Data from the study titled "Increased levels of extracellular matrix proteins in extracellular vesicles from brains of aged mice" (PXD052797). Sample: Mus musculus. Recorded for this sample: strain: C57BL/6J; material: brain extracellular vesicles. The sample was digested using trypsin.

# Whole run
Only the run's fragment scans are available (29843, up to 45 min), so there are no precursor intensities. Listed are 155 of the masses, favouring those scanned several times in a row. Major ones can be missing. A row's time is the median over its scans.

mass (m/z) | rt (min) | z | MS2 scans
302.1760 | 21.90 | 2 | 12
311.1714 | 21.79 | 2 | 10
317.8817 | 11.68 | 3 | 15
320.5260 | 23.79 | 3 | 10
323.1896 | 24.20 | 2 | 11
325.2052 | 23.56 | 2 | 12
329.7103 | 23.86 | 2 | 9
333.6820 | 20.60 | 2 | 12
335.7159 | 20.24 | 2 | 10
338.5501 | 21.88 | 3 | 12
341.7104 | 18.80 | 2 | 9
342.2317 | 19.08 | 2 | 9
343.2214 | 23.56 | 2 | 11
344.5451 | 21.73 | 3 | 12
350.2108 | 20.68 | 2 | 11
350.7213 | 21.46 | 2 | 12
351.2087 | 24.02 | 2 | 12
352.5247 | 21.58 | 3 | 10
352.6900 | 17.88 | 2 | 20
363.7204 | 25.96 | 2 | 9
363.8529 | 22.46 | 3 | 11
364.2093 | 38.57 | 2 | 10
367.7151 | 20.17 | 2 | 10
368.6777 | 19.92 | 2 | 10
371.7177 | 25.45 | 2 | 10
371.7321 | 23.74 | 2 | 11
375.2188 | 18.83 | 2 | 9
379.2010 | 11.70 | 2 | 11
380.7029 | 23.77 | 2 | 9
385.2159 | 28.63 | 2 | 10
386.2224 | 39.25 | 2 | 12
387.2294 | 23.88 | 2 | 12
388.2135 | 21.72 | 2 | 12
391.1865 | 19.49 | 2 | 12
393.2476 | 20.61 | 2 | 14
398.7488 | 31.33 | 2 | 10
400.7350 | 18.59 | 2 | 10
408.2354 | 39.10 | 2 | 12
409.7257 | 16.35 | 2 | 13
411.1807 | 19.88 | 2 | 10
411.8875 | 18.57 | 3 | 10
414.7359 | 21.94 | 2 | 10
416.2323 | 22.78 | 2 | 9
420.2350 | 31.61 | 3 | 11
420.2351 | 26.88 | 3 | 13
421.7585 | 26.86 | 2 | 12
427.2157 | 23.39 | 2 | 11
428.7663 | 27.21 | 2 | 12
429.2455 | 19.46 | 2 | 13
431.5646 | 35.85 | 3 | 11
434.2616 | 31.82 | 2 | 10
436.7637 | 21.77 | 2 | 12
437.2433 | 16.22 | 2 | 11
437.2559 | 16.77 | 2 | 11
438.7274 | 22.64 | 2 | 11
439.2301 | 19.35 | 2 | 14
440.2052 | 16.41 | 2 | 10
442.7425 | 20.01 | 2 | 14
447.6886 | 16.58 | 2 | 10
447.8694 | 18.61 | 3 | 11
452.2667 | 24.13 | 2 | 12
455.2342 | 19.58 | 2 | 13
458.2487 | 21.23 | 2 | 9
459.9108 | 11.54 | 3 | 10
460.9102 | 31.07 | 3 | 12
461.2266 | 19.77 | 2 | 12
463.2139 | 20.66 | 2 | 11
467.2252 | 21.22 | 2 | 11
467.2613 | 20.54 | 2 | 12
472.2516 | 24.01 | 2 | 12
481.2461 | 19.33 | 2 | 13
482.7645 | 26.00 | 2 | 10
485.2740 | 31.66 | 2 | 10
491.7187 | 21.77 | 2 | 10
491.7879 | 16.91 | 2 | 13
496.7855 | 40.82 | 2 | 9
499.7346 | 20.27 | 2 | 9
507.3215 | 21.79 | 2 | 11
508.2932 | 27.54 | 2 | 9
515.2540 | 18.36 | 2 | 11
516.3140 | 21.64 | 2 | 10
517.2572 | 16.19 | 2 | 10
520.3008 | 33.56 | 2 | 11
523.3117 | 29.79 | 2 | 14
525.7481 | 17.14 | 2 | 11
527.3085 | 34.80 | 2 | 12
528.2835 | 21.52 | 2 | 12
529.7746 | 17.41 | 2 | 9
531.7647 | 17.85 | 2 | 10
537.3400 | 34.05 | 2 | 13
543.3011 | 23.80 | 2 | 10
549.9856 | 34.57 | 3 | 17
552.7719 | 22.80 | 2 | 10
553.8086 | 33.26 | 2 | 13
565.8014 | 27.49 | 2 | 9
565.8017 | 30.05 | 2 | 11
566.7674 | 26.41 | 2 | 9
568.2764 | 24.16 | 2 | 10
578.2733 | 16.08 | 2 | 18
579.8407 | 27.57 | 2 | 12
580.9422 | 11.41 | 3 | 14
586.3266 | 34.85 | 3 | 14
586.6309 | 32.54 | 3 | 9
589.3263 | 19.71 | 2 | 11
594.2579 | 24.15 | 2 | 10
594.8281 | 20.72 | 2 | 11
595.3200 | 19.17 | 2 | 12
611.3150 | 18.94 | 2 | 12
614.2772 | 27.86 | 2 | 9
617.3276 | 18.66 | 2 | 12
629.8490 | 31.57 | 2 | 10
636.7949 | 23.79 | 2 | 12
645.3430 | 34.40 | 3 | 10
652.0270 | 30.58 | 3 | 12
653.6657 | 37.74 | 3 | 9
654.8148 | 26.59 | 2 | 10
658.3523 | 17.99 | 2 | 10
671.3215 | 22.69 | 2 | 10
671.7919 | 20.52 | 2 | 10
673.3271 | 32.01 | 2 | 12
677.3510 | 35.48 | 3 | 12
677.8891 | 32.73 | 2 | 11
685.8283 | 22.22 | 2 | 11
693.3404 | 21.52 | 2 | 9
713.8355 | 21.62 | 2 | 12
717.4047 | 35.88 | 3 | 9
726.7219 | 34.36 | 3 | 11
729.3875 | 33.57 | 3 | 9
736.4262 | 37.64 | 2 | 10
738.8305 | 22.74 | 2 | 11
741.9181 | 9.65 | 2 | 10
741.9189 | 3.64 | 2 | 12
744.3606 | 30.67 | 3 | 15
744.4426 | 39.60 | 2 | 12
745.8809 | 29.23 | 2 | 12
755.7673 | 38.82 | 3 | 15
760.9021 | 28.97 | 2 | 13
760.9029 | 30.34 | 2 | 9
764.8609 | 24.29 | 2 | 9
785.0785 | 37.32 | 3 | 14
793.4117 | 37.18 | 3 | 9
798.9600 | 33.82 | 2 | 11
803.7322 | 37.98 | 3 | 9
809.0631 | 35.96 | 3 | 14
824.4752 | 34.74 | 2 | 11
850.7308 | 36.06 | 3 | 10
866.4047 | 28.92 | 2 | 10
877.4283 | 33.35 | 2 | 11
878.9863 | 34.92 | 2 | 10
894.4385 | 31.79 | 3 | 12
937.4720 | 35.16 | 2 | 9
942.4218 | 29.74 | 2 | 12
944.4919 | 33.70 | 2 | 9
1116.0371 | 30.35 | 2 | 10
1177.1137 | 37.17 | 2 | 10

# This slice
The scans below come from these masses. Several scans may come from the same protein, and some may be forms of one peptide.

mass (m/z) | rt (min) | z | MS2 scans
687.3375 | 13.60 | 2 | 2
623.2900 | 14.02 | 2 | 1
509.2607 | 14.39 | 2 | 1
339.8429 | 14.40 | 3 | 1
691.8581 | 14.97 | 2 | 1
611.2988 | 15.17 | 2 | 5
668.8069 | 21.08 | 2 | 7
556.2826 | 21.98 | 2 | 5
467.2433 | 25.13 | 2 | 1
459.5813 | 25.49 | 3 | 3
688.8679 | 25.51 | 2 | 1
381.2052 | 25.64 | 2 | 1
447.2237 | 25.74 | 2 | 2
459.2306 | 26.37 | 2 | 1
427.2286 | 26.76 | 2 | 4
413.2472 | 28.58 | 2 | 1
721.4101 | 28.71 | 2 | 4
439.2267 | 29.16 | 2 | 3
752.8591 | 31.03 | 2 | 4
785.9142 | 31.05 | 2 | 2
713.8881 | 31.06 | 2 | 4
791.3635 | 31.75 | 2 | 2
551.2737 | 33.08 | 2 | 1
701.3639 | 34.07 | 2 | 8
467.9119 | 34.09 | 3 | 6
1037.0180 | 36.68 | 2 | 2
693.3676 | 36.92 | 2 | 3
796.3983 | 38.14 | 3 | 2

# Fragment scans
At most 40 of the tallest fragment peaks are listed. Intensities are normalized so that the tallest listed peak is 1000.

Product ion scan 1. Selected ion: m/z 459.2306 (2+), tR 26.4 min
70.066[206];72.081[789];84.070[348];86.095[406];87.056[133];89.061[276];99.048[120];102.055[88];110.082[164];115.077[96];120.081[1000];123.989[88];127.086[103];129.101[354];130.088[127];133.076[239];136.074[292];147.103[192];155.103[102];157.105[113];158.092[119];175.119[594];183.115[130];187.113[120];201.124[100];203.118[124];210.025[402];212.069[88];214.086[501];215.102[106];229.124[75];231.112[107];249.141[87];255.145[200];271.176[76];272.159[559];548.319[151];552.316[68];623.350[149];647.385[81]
Plausible peptides:
1. FM[Oxidation]ATYLR, 0.98
Protein: Protein kinase C epsilon type (Prkce, P16054) (or a close relative)
Matched peaks: 175.119 -> y1, 552.316 -> y4, 623.350 -> y5, 158.092 -> y1-NH3, 271.176 -> y2-NH3, 231.112 -> b2-CH4SO, 86.095 -> immonium L/I, 120.081 -> immonium F, 136.074 -> immonium Y

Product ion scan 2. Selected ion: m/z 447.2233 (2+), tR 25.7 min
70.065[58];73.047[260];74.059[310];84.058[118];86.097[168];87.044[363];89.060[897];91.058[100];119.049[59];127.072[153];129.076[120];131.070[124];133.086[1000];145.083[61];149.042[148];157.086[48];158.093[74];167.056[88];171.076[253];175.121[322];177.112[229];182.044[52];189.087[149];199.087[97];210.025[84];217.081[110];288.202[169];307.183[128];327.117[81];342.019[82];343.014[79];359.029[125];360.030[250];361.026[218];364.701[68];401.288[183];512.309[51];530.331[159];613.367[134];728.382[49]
Plausible peptides:
1. TDM[Oxidation]ELLR, 0.98
Protein: Somatotropin (Gh1, P06880) (or a close relative)
Matched peaks: 175.121 -> y1, 288.202 -> y2, 401.288 -> y3, 530.331 -> y4, 217.081 -> b2, 158.093 -> y1-NH3, 613.367 -> y5-CH4SO, 74.059 -> a1, 189.087 -> a2, 86.097 -> immonium L/I

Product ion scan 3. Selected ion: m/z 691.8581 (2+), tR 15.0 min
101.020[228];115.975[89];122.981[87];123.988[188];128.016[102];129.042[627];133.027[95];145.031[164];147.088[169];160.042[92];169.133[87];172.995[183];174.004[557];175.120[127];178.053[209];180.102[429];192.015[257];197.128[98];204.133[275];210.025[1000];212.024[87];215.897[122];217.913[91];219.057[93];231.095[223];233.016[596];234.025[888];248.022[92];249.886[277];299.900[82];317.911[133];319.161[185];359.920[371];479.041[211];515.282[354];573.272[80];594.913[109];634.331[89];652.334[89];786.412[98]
Plausible peptides:
1. IM[Oxidation]QDVKHPVDGK, 0.90
Protein: Transferrin receptor protein 1 (Tfrc, Q62351)
Matched peaks: 204.133 -> y2, 319.161 -> y3, 515.282 -> y5, 652.334 -> y6, 634.331 -> y6-H2O, 197.128 -> b2-CH4SO

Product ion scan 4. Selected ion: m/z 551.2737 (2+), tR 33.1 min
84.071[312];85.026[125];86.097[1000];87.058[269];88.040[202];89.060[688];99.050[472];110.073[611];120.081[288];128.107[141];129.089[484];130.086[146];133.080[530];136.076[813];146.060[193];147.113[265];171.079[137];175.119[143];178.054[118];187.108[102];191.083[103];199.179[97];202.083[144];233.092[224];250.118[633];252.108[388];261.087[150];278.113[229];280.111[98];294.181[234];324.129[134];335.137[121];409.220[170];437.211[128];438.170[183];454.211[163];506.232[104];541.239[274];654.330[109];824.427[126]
Plausible peptides:
1. NYGLLSC[Carbamidomethyl]FK, 0.99
Protein: Somatotropin (Gh1, P06880)
Matched peaks: 147.113 -> y1, 294.181 -> y2, 454.211 -> y3, 541.239 -> y4, 654.330 -> y5, 824.427 -> y7, 278.113 -> b2, 335.137 -> b3, 130.086 -> y1-NH3, 261.087 -> b2-NH3, 250.118 -> a2, 86.097 -> immonium L/I, 120.081 -> immonium F, 136.076 -> immonium Y

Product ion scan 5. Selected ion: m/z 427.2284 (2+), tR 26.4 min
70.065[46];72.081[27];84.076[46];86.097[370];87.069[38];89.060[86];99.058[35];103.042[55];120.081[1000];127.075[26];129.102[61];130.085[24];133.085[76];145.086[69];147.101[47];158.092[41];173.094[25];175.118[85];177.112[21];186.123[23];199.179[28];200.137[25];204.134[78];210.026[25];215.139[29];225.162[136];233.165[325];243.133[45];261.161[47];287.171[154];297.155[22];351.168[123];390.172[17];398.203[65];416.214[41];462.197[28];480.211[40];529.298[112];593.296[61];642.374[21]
Plausible peptides:
1. FLLEM[Oxidation]GK, 0.99
Protein: Synaptic vesicle glycoprotein 2B (Sv2b, Q8BG39)
Matched peaks: 204.134 -> y2, 351.168 -> y3, 480.211 -> y4, 593.296 -> y5, 297.155 -> y5^2, 261.161 -> b2, 129.102 -> y1-H2O, 130.085 -> y1-NH3, 186.123 -> y2-H2O, 287.171 -> y3-CH4SO, 416.214 -> y4-CH4SO, 462.197 -> y4-H2O, 529.298 -> y5-CH4SO, 233.165 -> a2, 215.139 -> internal-LE-CO, 243.133 -> internal-LE, 390.172 -> internal-LEM[Oxidation], 86.097 -> immonium L/I, 120.081 -> immonium F

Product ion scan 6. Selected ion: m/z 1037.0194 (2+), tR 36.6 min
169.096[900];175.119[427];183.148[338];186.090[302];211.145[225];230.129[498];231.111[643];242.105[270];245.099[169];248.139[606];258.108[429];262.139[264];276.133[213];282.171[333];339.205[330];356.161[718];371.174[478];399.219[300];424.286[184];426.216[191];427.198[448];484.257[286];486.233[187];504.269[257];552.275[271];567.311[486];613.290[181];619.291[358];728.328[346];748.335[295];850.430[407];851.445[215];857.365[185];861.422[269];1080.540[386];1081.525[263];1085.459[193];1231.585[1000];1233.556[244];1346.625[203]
Plausible peptides:
1. QFPALGLDPC[Carbamidomethyl]LLEDELDK, 0.90
Protein: Sodium-dependent neutral amino acid transporter SLC6A17 (Slc6a17, Q8BJI1)
Matched peaks: 262.139 -> y2, 504.269 -> y4, 619.291 -> y5, 748.335 -> y6, 861.422 -> y7, 1231.585 -> y10, 1346.625 -> y11, 276.133 -> b2, 356.161 -> b3-NH3, 426.216 -> b4-H2O, 427.198 -> b4-NH3, 1081.525 -> b10-H2O, 248.139 -> a2, 339.205 -> internal-PALG, 371.174 -> internal-PC[Carbamidomethyl]L, 484.257 -> internal-PC[Carbamidomethyl]LL, 567.311 -> internal-PALGLD, 728.328 -> internal-PC[Carbamidomethyl]LLED

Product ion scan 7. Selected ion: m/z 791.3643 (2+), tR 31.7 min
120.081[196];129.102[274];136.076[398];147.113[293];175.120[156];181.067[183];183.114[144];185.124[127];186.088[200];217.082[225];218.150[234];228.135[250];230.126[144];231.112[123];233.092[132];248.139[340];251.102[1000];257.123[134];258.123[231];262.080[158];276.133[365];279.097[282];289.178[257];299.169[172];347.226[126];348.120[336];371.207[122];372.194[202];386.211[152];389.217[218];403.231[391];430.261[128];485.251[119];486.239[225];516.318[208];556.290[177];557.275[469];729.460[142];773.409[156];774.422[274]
Plausible peptides:
1. DYSEM[Oxidation]YSVIMTVK, 0.65
2. DYSEMYSVIM[Oxidation]TVK, 0.25
Positional isomers that this scan does not fully resolve.
Protein: Sodium-dependent neutral amino acid transporter SLC6A17 (Slc6a17, Q8BJI1)
Matched peaks (first sequence): 147.113 -> y1, 347.226 -> y3, 279.097 -> b2, 129.102 -> y1-H2O, 348.120 -> b3-H2O, 251.102 -> a2, 136.076 -> immonium Y

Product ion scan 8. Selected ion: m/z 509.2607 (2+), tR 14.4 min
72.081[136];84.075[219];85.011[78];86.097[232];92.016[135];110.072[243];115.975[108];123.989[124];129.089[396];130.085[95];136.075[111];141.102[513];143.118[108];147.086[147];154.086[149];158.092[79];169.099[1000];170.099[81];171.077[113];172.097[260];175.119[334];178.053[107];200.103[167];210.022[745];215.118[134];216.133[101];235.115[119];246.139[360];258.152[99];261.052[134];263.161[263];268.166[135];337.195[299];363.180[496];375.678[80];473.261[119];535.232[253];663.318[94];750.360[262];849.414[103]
Plausible peptides:
1. PAVSKGDGMR, 0.99
Protein: AP-2 complex subunit alpha-1 (Ap2a1, P17426) (or a close relative)
Matched peaks: 175.119 -> y1, 363.180 -> y3, 535.232 -> y5, 663.318 -> y6, 750.360 -> y7, 375.678 -> y7^2, 849.414 -> y8, 169.099 -> b2, 268.166 -> b3, 158.092 -> y1-NH3, 141.102 -> a2, 72.081 -> immonium V

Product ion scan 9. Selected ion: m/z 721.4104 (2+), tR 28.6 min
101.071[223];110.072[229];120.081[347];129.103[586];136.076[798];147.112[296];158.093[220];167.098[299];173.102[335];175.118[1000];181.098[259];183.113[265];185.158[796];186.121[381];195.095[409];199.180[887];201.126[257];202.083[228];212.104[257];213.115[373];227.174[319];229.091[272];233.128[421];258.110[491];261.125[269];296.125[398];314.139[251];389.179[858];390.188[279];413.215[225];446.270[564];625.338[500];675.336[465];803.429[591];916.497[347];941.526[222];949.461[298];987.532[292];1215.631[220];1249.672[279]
Plausible peptides:
1. LINNAIKNDLASR, 0.90
Protein: AP-2 complex subunit alpha-1 (Ap2a1, P17426) (or a close relative)
Matched peaks: 175.118 -> y1, 446.270 -> y4, 675.336 -> y6, 803.429 -> y7, 987.532 -> y9, 1215.631 -> y11, 227.174 -> b2, 158.093 -> y1-NH3, 1249.672 -> b12-H2O, 625.338 -> b12-H2O^2, 199.180 -> a2, 413.215 -> internal-INNA

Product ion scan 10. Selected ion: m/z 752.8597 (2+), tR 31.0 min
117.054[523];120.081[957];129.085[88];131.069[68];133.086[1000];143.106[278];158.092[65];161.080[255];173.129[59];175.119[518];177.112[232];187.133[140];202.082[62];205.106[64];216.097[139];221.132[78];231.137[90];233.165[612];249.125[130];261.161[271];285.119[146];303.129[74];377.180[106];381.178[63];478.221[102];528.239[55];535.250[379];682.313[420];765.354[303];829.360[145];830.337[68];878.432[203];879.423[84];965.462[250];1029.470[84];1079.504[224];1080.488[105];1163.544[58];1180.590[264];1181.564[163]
Plausible peptides:
1. IFTNSLM[Oxidation]FGTSDR, 0.99
Protein: Somatotropin (Gh1, P06880)
Matched peaks: 175.119 -> y1, 377.180 -> y3, 478.221 -> y4, 535.250 -> y5, 682.313 -> y6, 829.360 -> y7, 1029.470 -> y9, 261.161 -> b2, 158.092 -> y1-NH3, 765.354 -> y7-CH4SO, 233.165 -> a2, 202.082 -> internal-NS, 216.097 -> internal-TN, 249.125 -> internal-FT, 285.119 -> internal-TNS-H2O, 303.129 -> internal-TNS, 120.081 -> immonium F

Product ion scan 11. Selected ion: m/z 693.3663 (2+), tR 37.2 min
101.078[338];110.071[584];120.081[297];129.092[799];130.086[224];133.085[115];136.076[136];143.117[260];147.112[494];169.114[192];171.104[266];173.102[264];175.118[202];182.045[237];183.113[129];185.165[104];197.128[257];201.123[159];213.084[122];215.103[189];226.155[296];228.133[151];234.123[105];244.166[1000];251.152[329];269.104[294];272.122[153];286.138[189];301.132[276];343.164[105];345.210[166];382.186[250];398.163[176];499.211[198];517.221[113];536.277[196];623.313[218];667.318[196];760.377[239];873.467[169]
Plausible peptides:
1. GAVDGILHMFTPK, 0.99
Protein: Sodium-dependent neutral amino acid transporter SLC6A17 (Slc6a17, Q8BJI1)
Matched peaks: 147.112 -> y1, 244.166 -> y2, 345.210 -> y3, 623.313 -> y5, 760.377 -> y6, 873.467 -> y7, 228.133 -> b3, 343.164 -> b4, 130.086 -> y1-NH3, 226.155 -> y2-H2O, 272.122 -> internal-VDG, 286.138 -> internal-AVD, 382.186 -> internal-LHM, 517.221 -> internal-HMFT, 110.071 -> immonium H, 120.081 -> immonium F

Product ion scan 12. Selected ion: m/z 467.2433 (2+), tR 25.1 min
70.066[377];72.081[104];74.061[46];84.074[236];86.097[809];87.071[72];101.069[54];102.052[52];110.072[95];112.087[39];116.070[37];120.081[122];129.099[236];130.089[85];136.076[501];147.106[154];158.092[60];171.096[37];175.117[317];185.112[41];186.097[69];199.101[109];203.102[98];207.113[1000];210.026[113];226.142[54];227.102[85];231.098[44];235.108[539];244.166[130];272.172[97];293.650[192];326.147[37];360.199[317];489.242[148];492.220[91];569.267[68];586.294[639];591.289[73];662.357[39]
Plausible peptides:
1. AYIPEGQR, 0.99
Protein: Somatotropin (Gh1, P06880)
Matched peaks: 175.117 -> y1, 360.199 -> y3, 489.242 -> y4, 586.294 -> y5, 293.650 -> y5^2, 235.108 -> b2, 158.092 -> y1-NH3, 569.267 -> y5-NH3, 207.113 -> a2, 227.102 -> internal-PE, 70.066 -> immonium P, 86.097 -> immonium L/I, 112.087 -> immonium R-NH3, 136.076 -> immonium Y

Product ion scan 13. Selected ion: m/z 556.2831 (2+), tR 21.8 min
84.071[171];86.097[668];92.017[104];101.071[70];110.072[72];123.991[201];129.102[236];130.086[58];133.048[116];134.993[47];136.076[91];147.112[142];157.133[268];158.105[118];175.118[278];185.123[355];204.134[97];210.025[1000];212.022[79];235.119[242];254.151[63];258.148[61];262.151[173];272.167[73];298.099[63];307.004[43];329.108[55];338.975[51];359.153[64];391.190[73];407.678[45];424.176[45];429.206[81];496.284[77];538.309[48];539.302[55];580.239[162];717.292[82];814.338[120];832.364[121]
Plausible peptides:
1. ALIPHC[Carbamidomethyl]SEGK, 0.99
Protein: Endonuclease domain-containing 1 protein (Endod1, Q8C522)
Matched peaks: 147.112 -> y1, 204.134 -> y2, 580.239 -> y5, 717.292 -> y6, 359.153 -> y6^2, 407.678 -> y7^2, 129.102 -> y1-H2O, 130.086 -> y1-NH3, 157.133 -> a2, 86.097 -> immonium L/I, 110.072 -> immonium H

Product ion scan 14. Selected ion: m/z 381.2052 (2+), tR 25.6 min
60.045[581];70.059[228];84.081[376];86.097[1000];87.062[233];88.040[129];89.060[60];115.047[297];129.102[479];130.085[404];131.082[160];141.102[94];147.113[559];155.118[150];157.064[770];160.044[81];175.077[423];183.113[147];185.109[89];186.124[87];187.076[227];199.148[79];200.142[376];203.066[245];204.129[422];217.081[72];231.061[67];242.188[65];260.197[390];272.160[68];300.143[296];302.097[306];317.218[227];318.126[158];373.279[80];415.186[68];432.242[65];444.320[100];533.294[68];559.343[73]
Plausible peptides:
1. SDDALLK, 0.99
Protein: Somatotropin (Gh1, P06880) (or a close relative)
Matched peaks: 147.113 -> y1, 260.197 -> y2, 373.279 -> y3, 444.320 -> y4, 559.343 -> y5, 203.066 -> b2, 129.102 -> y1-H2O, 130.085 -> y1-NH3, 242.188 -> y2-H2O, 60.045 -> a1, 302.097 -> internal-DDA, 84.081 -> immonium K-NH3, 86.097 -> immonium L/I, 88.040 -> immonium D

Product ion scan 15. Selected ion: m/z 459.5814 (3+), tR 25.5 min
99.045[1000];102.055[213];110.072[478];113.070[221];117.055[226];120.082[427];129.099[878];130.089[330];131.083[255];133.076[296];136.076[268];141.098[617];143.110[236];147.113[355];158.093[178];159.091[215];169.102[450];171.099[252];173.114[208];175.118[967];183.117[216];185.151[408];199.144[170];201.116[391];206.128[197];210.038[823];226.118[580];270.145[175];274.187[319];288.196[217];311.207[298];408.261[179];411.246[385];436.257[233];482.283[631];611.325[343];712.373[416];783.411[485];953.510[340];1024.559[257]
Plausible peptides:
1. GTPPAGLATEAHVR, 0.99
Protein: Endonuclease domain-containing 1 protein (Endod1, Q8C522)
Matched peaks: 175.118 -> y1, 274.187 -> y2, 411.246 -> y3, 206.128 -> y3^2, 482.283 -> y4, 611.325 -> y5, 712.373 -> y6, 783.411 -> y7, 953.510 -> y9, 1024.559 -> y10, 158.093 -> y1-NH3, 131.083 -> a2, 226.118 -> internal-PAG, 436.257 -> internal-PPAGL, 102.055 -> immonium E, 110.072 -> immonium H

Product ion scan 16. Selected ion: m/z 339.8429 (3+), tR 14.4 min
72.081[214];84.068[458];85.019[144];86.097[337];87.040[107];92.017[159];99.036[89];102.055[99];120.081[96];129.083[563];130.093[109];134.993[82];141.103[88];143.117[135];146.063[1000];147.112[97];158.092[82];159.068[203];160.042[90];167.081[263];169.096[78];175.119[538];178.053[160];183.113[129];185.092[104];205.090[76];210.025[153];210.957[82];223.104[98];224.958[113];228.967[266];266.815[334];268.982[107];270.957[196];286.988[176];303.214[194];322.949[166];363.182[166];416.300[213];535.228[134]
The same neutral mass as scan 8, in a different charge state and at about the same time. Recurring here: scan 8's b2, y1, y3 and y5.
Plausible peptides:
1. PAVSKGDGMR, 0.90
Protein: AP-2 complex subunit alpha-1 (Ap2a1, P17426) (or a close relative)
Matched peaks: 175.119 -> y1, 363.182 -> y3, 535.228 -> y5, 169.096 -> b2, 158.092 -> y1-NH3, 141.103 -> a2, 72.081 -> immonium V

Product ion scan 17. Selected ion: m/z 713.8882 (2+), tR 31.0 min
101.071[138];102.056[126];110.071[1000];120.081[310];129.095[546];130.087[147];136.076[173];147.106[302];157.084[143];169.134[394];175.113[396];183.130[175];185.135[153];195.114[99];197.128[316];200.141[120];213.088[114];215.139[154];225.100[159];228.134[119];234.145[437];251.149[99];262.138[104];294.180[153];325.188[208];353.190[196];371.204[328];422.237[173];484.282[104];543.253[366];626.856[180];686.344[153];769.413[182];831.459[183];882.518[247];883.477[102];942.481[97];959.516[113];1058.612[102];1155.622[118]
Plausible peptides:
1. SSPPVQFSLLHSK, 0.99
Protein: AP-2 complex subunit alpha-1 (Ap2a1, P17426)
Matched peaks: 234.145 -> y2, 371.204 -> y3, 484.282 -> y4, 831.459 -> y7, 959.516 -> y8, 1058.612 -> y9, 626.856 -> y11^2, 130.087 -> y1-NH3, 353.190 -> y3-H2O, 294.180 -> internal-PPV, 325.188 -> internal-PVQ, 422.237 -> internal-PPVQ, 101.071 -> immonium Q, 110.071 -> immonium H, 120.081 -> immonium F

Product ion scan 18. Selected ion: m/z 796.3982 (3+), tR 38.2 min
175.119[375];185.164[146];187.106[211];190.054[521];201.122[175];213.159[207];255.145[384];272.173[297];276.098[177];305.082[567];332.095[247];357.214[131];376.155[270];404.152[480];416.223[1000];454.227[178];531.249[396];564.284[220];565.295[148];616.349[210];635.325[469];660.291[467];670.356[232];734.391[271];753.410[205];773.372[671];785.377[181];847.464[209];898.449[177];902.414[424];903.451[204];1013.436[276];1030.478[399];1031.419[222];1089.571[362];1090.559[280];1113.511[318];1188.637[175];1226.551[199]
Plausible peptides:
1. LKDLEEGIQALM[Oxidation]QELEDGSPR, 0.90
Protein: Somatotropin (Gh1, P06880)
Matched peaks: 175.119 -> y1, 272.173 -> y2, 416.223 -> y4, 531.249 -> y5, 660.291 -> y6, 773.372 -> y7, 902.414 -> y8, 1030.478 -> y9, 357.214 -> b3, 255.145 -> y2-NH3, 1013.436 -> y9-NH3, 1113.511 -> y10-CH4SO, 670.356 -> b12-H2O^2, 734.391 -> b13-H2O^2, 276.098 -> internal-M[Oxidation]Q

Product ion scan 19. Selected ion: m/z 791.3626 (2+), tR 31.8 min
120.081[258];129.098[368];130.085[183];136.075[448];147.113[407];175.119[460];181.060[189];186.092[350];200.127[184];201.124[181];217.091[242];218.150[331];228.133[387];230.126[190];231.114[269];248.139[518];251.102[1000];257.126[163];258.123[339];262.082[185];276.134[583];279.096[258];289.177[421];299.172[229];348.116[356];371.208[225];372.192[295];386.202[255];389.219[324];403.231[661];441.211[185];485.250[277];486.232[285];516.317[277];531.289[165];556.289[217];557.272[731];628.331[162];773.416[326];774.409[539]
Plausible peptides:
1. DYSEM[Oxidation]YSVIMTVK, 0.40
2. DYSEMYSVIM[Oxidation]TVK, 0.20
3. none of these, 0.40
Positional isomers that this scan does not fully resolve.
Protein: Sodium-dependent neutral amino acid transporter SLC6A17 (Slc6a17, Q8BJI1), if the peptide is right
Matched peaks (first sequence): 147.113 -> y1, 279.096 -> b2, 130.085 -> y1-NH3, 348.116 -> b3-H2O, 251.102 -> a2, 136.075 -> immonium Y

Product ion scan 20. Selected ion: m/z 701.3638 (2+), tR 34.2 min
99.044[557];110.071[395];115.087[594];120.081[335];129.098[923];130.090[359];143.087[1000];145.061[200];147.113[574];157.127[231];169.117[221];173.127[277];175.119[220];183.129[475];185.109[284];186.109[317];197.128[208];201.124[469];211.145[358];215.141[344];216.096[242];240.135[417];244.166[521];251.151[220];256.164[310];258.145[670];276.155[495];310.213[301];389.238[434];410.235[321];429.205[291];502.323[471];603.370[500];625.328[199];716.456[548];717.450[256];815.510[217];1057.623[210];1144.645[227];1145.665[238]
Plausible peptides:
1. GAVDGILHM[Oxidation]FTPK, 0.50
2. LGEEDAGARARQK via the M+1 peak, 0.10
3. none of these, 0.40
More than one peptide fits the precursor and some of the fragments.
Protein: Sodium-dependent neutral amino acid transporter SLC6A17 (Slc6a17, Q8BJI1), if the peptide is right
Matched peaks (first sequence): 147.113 -> y1, 244.166 -> y2, 110.071 -> immonium H, 120.081 -> immonium F
Probably co-isolated: AALSGANVLTLIEK [z=2] - 256.164 -> b3, 276.155 -> y2, 389.238 -> y3, 502.323 -> y4, 603.370 -> y5, 716.456 -> y6, 1057.623 -> y10

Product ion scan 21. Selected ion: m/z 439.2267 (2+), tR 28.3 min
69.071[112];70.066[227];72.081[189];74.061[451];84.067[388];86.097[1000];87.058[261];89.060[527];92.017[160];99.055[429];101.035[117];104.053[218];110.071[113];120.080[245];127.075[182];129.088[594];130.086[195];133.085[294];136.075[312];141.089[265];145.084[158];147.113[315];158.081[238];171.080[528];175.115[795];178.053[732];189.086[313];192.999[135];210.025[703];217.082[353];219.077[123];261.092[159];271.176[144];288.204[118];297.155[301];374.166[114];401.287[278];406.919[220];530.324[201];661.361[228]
Compared with scan 2, this peptide measures about 15.99 Da lighter. The peaks in common include scan 2's b2, y1, y2, y3 and y4.
Plausible peptides:
1. TDMELLR, 0.98
Protein: Somatotropin (Gh1, P06880) (or a close relative)
Matched peaks: 175.115 -> y1, 288.204 -> y2, 401.287 -> y3, 530.324 -> y4, 661.361 -> y5, 217.082 -> b2, 271.176 -> y2-NH3, 74.061 -> a1, 189.086 -> a2, 86.097 -> immonium L/I, 104.053 -> immonium M

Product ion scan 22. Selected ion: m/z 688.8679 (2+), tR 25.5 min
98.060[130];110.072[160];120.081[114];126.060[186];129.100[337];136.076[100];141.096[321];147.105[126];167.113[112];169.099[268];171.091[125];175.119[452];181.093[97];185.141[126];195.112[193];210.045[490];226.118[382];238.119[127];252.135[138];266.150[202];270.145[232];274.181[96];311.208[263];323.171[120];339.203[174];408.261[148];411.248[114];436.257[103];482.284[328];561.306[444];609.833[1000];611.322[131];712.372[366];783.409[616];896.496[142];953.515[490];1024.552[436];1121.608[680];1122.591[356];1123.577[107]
Same neutral mass as scan 15, at another charge and at about the same time. Shared peaks include scan 15's y1, y3, y4, y5, y6, y7, y9 and y10.
Plausible peptides:
1. GTPPAGLATEAHVR, 0.99
Protein: Endonuclease domain-containing 1 protein (Endod1, Q8C522)
Matched peaks: 175.119 -> y1, 411.248 -> y3, 482.284 -> y4, 611.322 -> y5, 712.372 -> y6, 783.409 -> y7, 896.496 -> y8, 953.515 -> y9, 1024.552 -> y10, 1121.608 -> y11, 561.306 -> y11^2, 609.833 -> y12^2, 238.119 -> b3-H2O, 195.112 -> internal-PP, 226.118 -> internal-PAG, 266.150 -> internal-PPA, 323.171 -> internal-PPAG, 339.203 -> internal-PAGL, 436.257 -> internal-PPAGL, 110.072 -> immonium H

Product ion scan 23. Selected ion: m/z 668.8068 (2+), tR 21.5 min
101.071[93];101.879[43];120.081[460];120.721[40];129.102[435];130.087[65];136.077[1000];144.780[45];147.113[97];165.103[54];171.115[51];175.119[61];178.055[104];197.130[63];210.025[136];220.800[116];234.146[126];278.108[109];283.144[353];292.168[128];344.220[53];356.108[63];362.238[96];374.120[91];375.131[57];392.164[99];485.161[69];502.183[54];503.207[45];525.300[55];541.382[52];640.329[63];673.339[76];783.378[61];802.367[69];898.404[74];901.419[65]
Plausible peptides:
1. YFQDEEYKSK, 0.99
Protein: Synaptic vesicle glycoprotein 2B (Sv2b, Q8BG39)
Matched peaks: 147.113 -> y1, 234.146 -> y2, 362.238 -> y3, 525.300 -> y4, 783.378 -> y6, 898.404 -> y7, 129.102 -> y1-H2O, 130.087 -> y1-NH3, 283.144 -> a2, 356.108 -> internal-DEE-H2O, 374.120 -> internal-DEE, 101.071 -> immonium Q, 120.081 -> immonium F, 136.077 -> immonium Y

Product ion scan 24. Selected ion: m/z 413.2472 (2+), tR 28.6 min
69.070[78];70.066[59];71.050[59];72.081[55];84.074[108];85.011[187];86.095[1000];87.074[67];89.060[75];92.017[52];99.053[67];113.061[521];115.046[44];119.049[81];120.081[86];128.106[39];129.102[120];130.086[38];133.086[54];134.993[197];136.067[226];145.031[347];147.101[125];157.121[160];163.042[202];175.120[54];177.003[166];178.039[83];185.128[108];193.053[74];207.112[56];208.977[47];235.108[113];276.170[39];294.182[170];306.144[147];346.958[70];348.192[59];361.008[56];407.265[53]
Plausible peptides: no confident match

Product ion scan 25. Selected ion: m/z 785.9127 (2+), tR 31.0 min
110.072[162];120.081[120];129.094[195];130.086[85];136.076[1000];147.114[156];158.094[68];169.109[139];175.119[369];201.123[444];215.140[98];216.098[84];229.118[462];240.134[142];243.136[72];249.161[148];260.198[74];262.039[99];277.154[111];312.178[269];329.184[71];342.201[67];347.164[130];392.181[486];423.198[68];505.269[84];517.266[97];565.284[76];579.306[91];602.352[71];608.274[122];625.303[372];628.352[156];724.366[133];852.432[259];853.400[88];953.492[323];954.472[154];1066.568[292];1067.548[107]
Plausible peptides:
1. DLYILTGAVPSEHR, 0.99
Protein: Endonuclease domain-containing 1 protein (Endod1, Q8C522)
Matched peaks: 175.119 -> y1, 312.178 -> y2, 625.303 -> y5, 724.366 -> y6, 852.432 -> y8, 953.492 -> y9, 1066.568 -> y10, 229.118 -> b2, 392.181 -> b3, 505.269 -> b4, 158.094 -> y1-NH3, 608.274 -> y5-NH3, 201.123 -> a2, 215.140 -> internal-LT, 249.161 -> internal-LY-CO, 277.154 -> internal-LY, 329.184 -> internal-TGAV, 110.072 -> immonium H, 136.076 -> immonium Y

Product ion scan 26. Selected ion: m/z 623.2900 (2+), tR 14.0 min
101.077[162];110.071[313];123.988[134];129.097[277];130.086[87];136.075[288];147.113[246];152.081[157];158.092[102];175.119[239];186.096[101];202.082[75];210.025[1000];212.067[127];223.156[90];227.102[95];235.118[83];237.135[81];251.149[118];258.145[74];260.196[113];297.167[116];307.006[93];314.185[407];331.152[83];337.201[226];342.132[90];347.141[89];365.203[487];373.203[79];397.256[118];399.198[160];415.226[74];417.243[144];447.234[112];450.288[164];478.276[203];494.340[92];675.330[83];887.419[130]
Plausible peptides:
1. QETPDEVGSQR, 0.90
Protein: Protein kinase C epsilon type (Prkce, P16054)
Matched peaks: 175.119 -> y1, 447.234 -> y4, 675.330 -> y6, 887.419 -> y8, 158.092 -> y1-NH3, 342.132 -> b3-NH3

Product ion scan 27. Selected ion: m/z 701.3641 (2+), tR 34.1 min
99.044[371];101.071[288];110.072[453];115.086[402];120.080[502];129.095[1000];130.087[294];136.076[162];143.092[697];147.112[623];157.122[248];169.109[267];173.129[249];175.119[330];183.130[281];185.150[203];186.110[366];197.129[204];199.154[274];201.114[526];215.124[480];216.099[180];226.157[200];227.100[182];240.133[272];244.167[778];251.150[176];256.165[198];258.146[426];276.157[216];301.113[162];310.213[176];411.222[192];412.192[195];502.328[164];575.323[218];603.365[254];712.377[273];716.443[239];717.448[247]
Plausible peptides:
1. GAVDGILHM[Oxidation]FTPK, 0.60
2. none of these, 0.40
Protein: Sodium-dependent neutral amino acid transporter SLC6A17 (Slc6a17, Q8BJI1), if the peptide is right
Matched peaks: 147.112 -> y1, 244.167 -> y2, 130.087 -> y1-NH3, 226.157 -> y2-H2O, 712.377 -> y6-CH4SO, 101.071 -> a2, 110.072 -> immonium H, 120.080 -> immonium F

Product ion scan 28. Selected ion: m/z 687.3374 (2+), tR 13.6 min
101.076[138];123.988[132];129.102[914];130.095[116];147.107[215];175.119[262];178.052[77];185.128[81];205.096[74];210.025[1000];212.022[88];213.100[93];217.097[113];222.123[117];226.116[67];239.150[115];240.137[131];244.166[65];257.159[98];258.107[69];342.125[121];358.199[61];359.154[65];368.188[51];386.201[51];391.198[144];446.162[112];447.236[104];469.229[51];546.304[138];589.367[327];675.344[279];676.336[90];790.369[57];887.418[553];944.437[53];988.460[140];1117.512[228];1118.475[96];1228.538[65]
Compared with scan 26, the neutral mass is about 128.09 Da heavier. Shared peaks include scan 26's y1, y4, y6 and y8.
Plausible peptides:
1. KQETPDEVGSQR, 0.99
Protein: Protein kinase C epsilon type (Prkce, P16054)
Matched peaks: 175.119 -> y1, 447.236 -> y4, 546.304 -> y5, 675.344 -> y6, 790.369 -> y7, 887.418 -> y8, 988.460 -> y9, 1117.512 -> y10, 257.159 -> b2, 386.201 -> b3, 1228.538 -> y11-NH3, 239.150 -> b2-H2O, 240.137 -> b2-NH3, 368.188 -> b3-H2O, 359.154 -> internal-QET

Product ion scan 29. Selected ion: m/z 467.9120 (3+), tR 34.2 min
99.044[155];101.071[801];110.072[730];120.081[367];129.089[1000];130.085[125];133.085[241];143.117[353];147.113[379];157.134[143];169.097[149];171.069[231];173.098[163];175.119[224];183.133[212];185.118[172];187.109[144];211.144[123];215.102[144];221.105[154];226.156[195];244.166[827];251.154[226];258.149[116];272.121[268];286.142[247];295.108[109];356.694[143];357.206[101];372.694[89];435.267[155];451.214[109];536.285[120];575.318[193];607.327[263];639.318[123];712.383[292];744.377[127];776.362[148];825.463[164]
Against scan 11, this peptide measures about 16.00 Da heavier. Shared peaks include scan 11's y1 and y2. Shifted by that mass: that scan's y5 to 639.318, y6 to 776.362.
Plausible peptides:
1. GAVDGILHM[Oxidation]FTPK, 0.90
Protein: Sodium-dependent neutral amino acid transporter SLC6A17 (Slc6a17, Q8BJI1)
Matched peaks: 147.113 -> y1, 244.166 -> y2, 639.318 -> y5, 776.362 -> y6, 130.085 -> y1-NH3, 226.156 -> y2-H2O, 575.318 -> y5-CH4SO, 712.383 -> y6-CH4SO, 825.463 -> y7-CH4SO, 101.071 -> a2, 286.142 -> internal-AVD, 110.072 -> immonium H, 120.081 -> immonium F

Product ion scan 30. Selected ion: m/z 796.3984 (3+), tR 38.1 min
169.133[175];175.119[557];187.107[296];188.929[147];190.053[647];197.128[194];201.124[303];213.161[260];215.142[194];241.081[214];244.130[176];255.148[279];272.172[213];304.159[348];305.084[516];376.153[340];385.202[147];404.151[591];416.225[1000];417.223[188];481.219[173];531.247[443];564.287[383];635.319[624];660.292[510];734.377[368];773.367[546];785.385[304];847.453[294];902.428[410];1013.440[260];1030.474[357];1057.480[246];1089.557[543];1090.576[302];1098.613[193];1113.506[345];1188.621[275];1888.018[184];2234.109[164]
Same precursor as scan 18 and at about the same time. The peaks in common include that scan's y1, y2, y4, y5, y6, y7, y8 and y9.
Plausible peptides:
1. LKDLEEGIQALM[Oxidation]QELEDGSPR, 0.90
Protein: Somatotropin (Gh1, P06880)
Matched peaks: 175.119 -> y1, 272.172 -> y2, 416.225 -> y4, 531.247 -> y5, 660.292 -> y6, 773.367 -> y7, 902.428 -> y8, 1030.474 -> y9, 255.148 -> y2-NH3, 1013.440 -> y9-NH3, 734.377 -> b13-H2O^2

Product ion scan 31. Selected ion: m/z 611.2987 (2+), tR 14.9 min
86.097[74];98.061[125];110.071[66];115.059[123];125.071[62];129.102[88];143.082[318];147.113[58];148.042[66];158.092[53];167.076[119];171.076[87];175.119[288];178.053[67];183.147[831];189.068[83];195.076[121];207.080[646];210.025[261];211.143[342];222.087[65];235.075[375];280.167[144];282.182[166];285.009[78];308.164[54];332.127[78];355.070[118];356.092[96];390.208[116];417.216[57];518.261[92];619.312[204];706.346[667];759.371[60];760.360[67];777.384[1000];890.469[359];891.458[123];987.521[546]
Plausible peptides:
1. M[Oxidation]SPLASTQSQR, 0.99
Protein: Endonuclease domain-containing 1 protein (Endod1, Q8C522)
Matched peaks: 175.119 -> y1, 390.208 -> y3, 619.312 -> y5, 706.346 -> y6, 777.384 -> y7, 890.469 -> y8, 987.521 -> y9, 235.075 -> b2, 332.127 -> b3, 158.092 -> y1-NH3, 759.371 -> y7-H2O, 760.360 -> y7-NH3, 171.076 -> b2-CH4SO, 207.080 -> a2, 183.147 -> internal-PL-CO, 211.143 -> internal-PL, 282.182 -> internal-PLA, 86.097 -> immonium L/I

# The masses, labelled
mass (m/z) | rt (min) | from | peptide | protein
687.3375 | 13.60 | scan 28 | KQETPDEVGSQR | Prkce
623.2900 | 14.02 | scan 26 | QETPDEVGSQR | Prkce
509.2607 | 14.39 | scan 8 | PAVSKGDGMR | Ap2a1 (or a close relative)
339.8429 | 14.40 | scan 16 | PAVSKGDGMR | Ap2a1 (or a close relative)
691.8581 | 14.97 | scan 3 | IM[Oxidation]QDVKHPVDGK | Tfrc
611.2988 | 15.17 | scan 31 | M[Oxidation]SPLASTQSQR | Endod1
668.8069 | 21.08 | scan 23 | YFQDEEYKSK | Sv2b
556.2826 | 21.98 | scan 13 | ALIPHC[Carbamidomethyl]SEGK | Endod1
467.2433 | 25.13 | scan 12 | AYIPEGQR | Gh1
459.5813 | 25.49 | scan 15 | GTPPAGLATEAHVR | Endod1
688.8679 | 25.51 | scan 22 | GTPPAGLATEAHVR | Endod1
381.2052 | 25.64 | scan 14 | SDDALLK | Gh1 (or a close relative)
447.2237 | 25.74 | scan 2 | TDM[Oxidation]ELLR | Gh1 (or a close relative)
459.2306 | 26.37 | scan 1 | FM[Oxidation]ATYLR | Prkce (or a close relative)
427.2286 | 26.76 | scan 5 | FLLEM[Oxidation]GK | Sv2b
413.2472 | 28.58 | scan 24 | unassigned | -
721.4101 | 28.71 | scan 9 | LINNAIKNDLASR | Ap2a1 (or a close relative)
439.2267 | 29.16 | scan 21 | TDMELLR | Gh1 (or a close relative)
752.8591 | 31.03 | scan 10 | IFTNSLM[Oxidation]FGTSDR | Gh1
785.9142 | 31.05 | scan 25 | DLYILTGAVPSEHR | Endod1
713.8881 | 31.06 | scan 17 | SSPPVQFSLLHSK | Ap2a1
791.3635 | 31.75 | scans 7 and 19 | DYSEM[Oxidation]YSVIMTVK (site uncertain) | Slc6a17
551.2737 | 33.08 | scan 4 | NYGLLSC[Carbamidomethyl]FK | Gh1
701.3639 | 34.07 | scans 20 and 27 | GAVDGILHM[Oxidation]FTPK (uncertain) | Slc6a17, if the peptide is right
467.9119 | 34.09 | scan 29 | GAVDGILHM[Oxidation]FTPK | Slc6a17
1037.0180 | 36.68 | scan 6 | QFPALGLDPC[Carbamidomethyl]LLEDELDK | Slc6a17
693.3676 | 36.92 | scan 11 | GAVDGILHMFTPK | Slc6a17
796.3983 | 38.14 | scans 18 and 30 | LKDLEEGIQALM[Oxidation]QELEDGSPR | Gh1

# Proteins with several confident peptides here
- Scans 1, 26 and 28: 3 peptides of Protein kinase C epsilon type (Prkce, P16054). These scans cover residues 172-178 and 225-236 of its 737 residues. 1 of the peptides could also come from a close relative.
- Scans 2, 4, 10, 12, 14, 18, 21 and 30: 6 peptides of Somatotropin (Gh1, P06880). These scans cover residues 60-67, 96-102, 121-133, 138-158 and 176-191 of its 216 residues. 2 of the peptides could also come from a close relative.
- Scans 5 and 23: 2 peptides of Synaptic vesicle glycoprotein 2B (Sv2b, Q8BG39). These scans cover residues 303-309 and 417-426 of its 683 residues.
- Scans 6, 7, 11 and 29: 3 peptides of Sodium-dependent neutral amino acid transporter SLC6A17 (Slc6a17, Q8BJI1). These scans cover residues 276-288, 401-413 and 416-433 of its 727 residues. Scans 19, 20 and 27 may belong here too.
- Scans 8, 9, 16 and 17: 3 peptides of AP-2 complex subunit alpha-1 (Ap2a1, P17426). These scans cover residues 2-11, 111-123 and 517-529 of its 977 residues. 2 of the peptides could also come from a close relative.
- Scans 13, 15, 22, 25 and 31: 4 peptides of Endonuclease domain-containing 1 protein (Endod1, Q8C522). These scans cover residues 41-54, 185-208 and 302-312 of its 501 residues.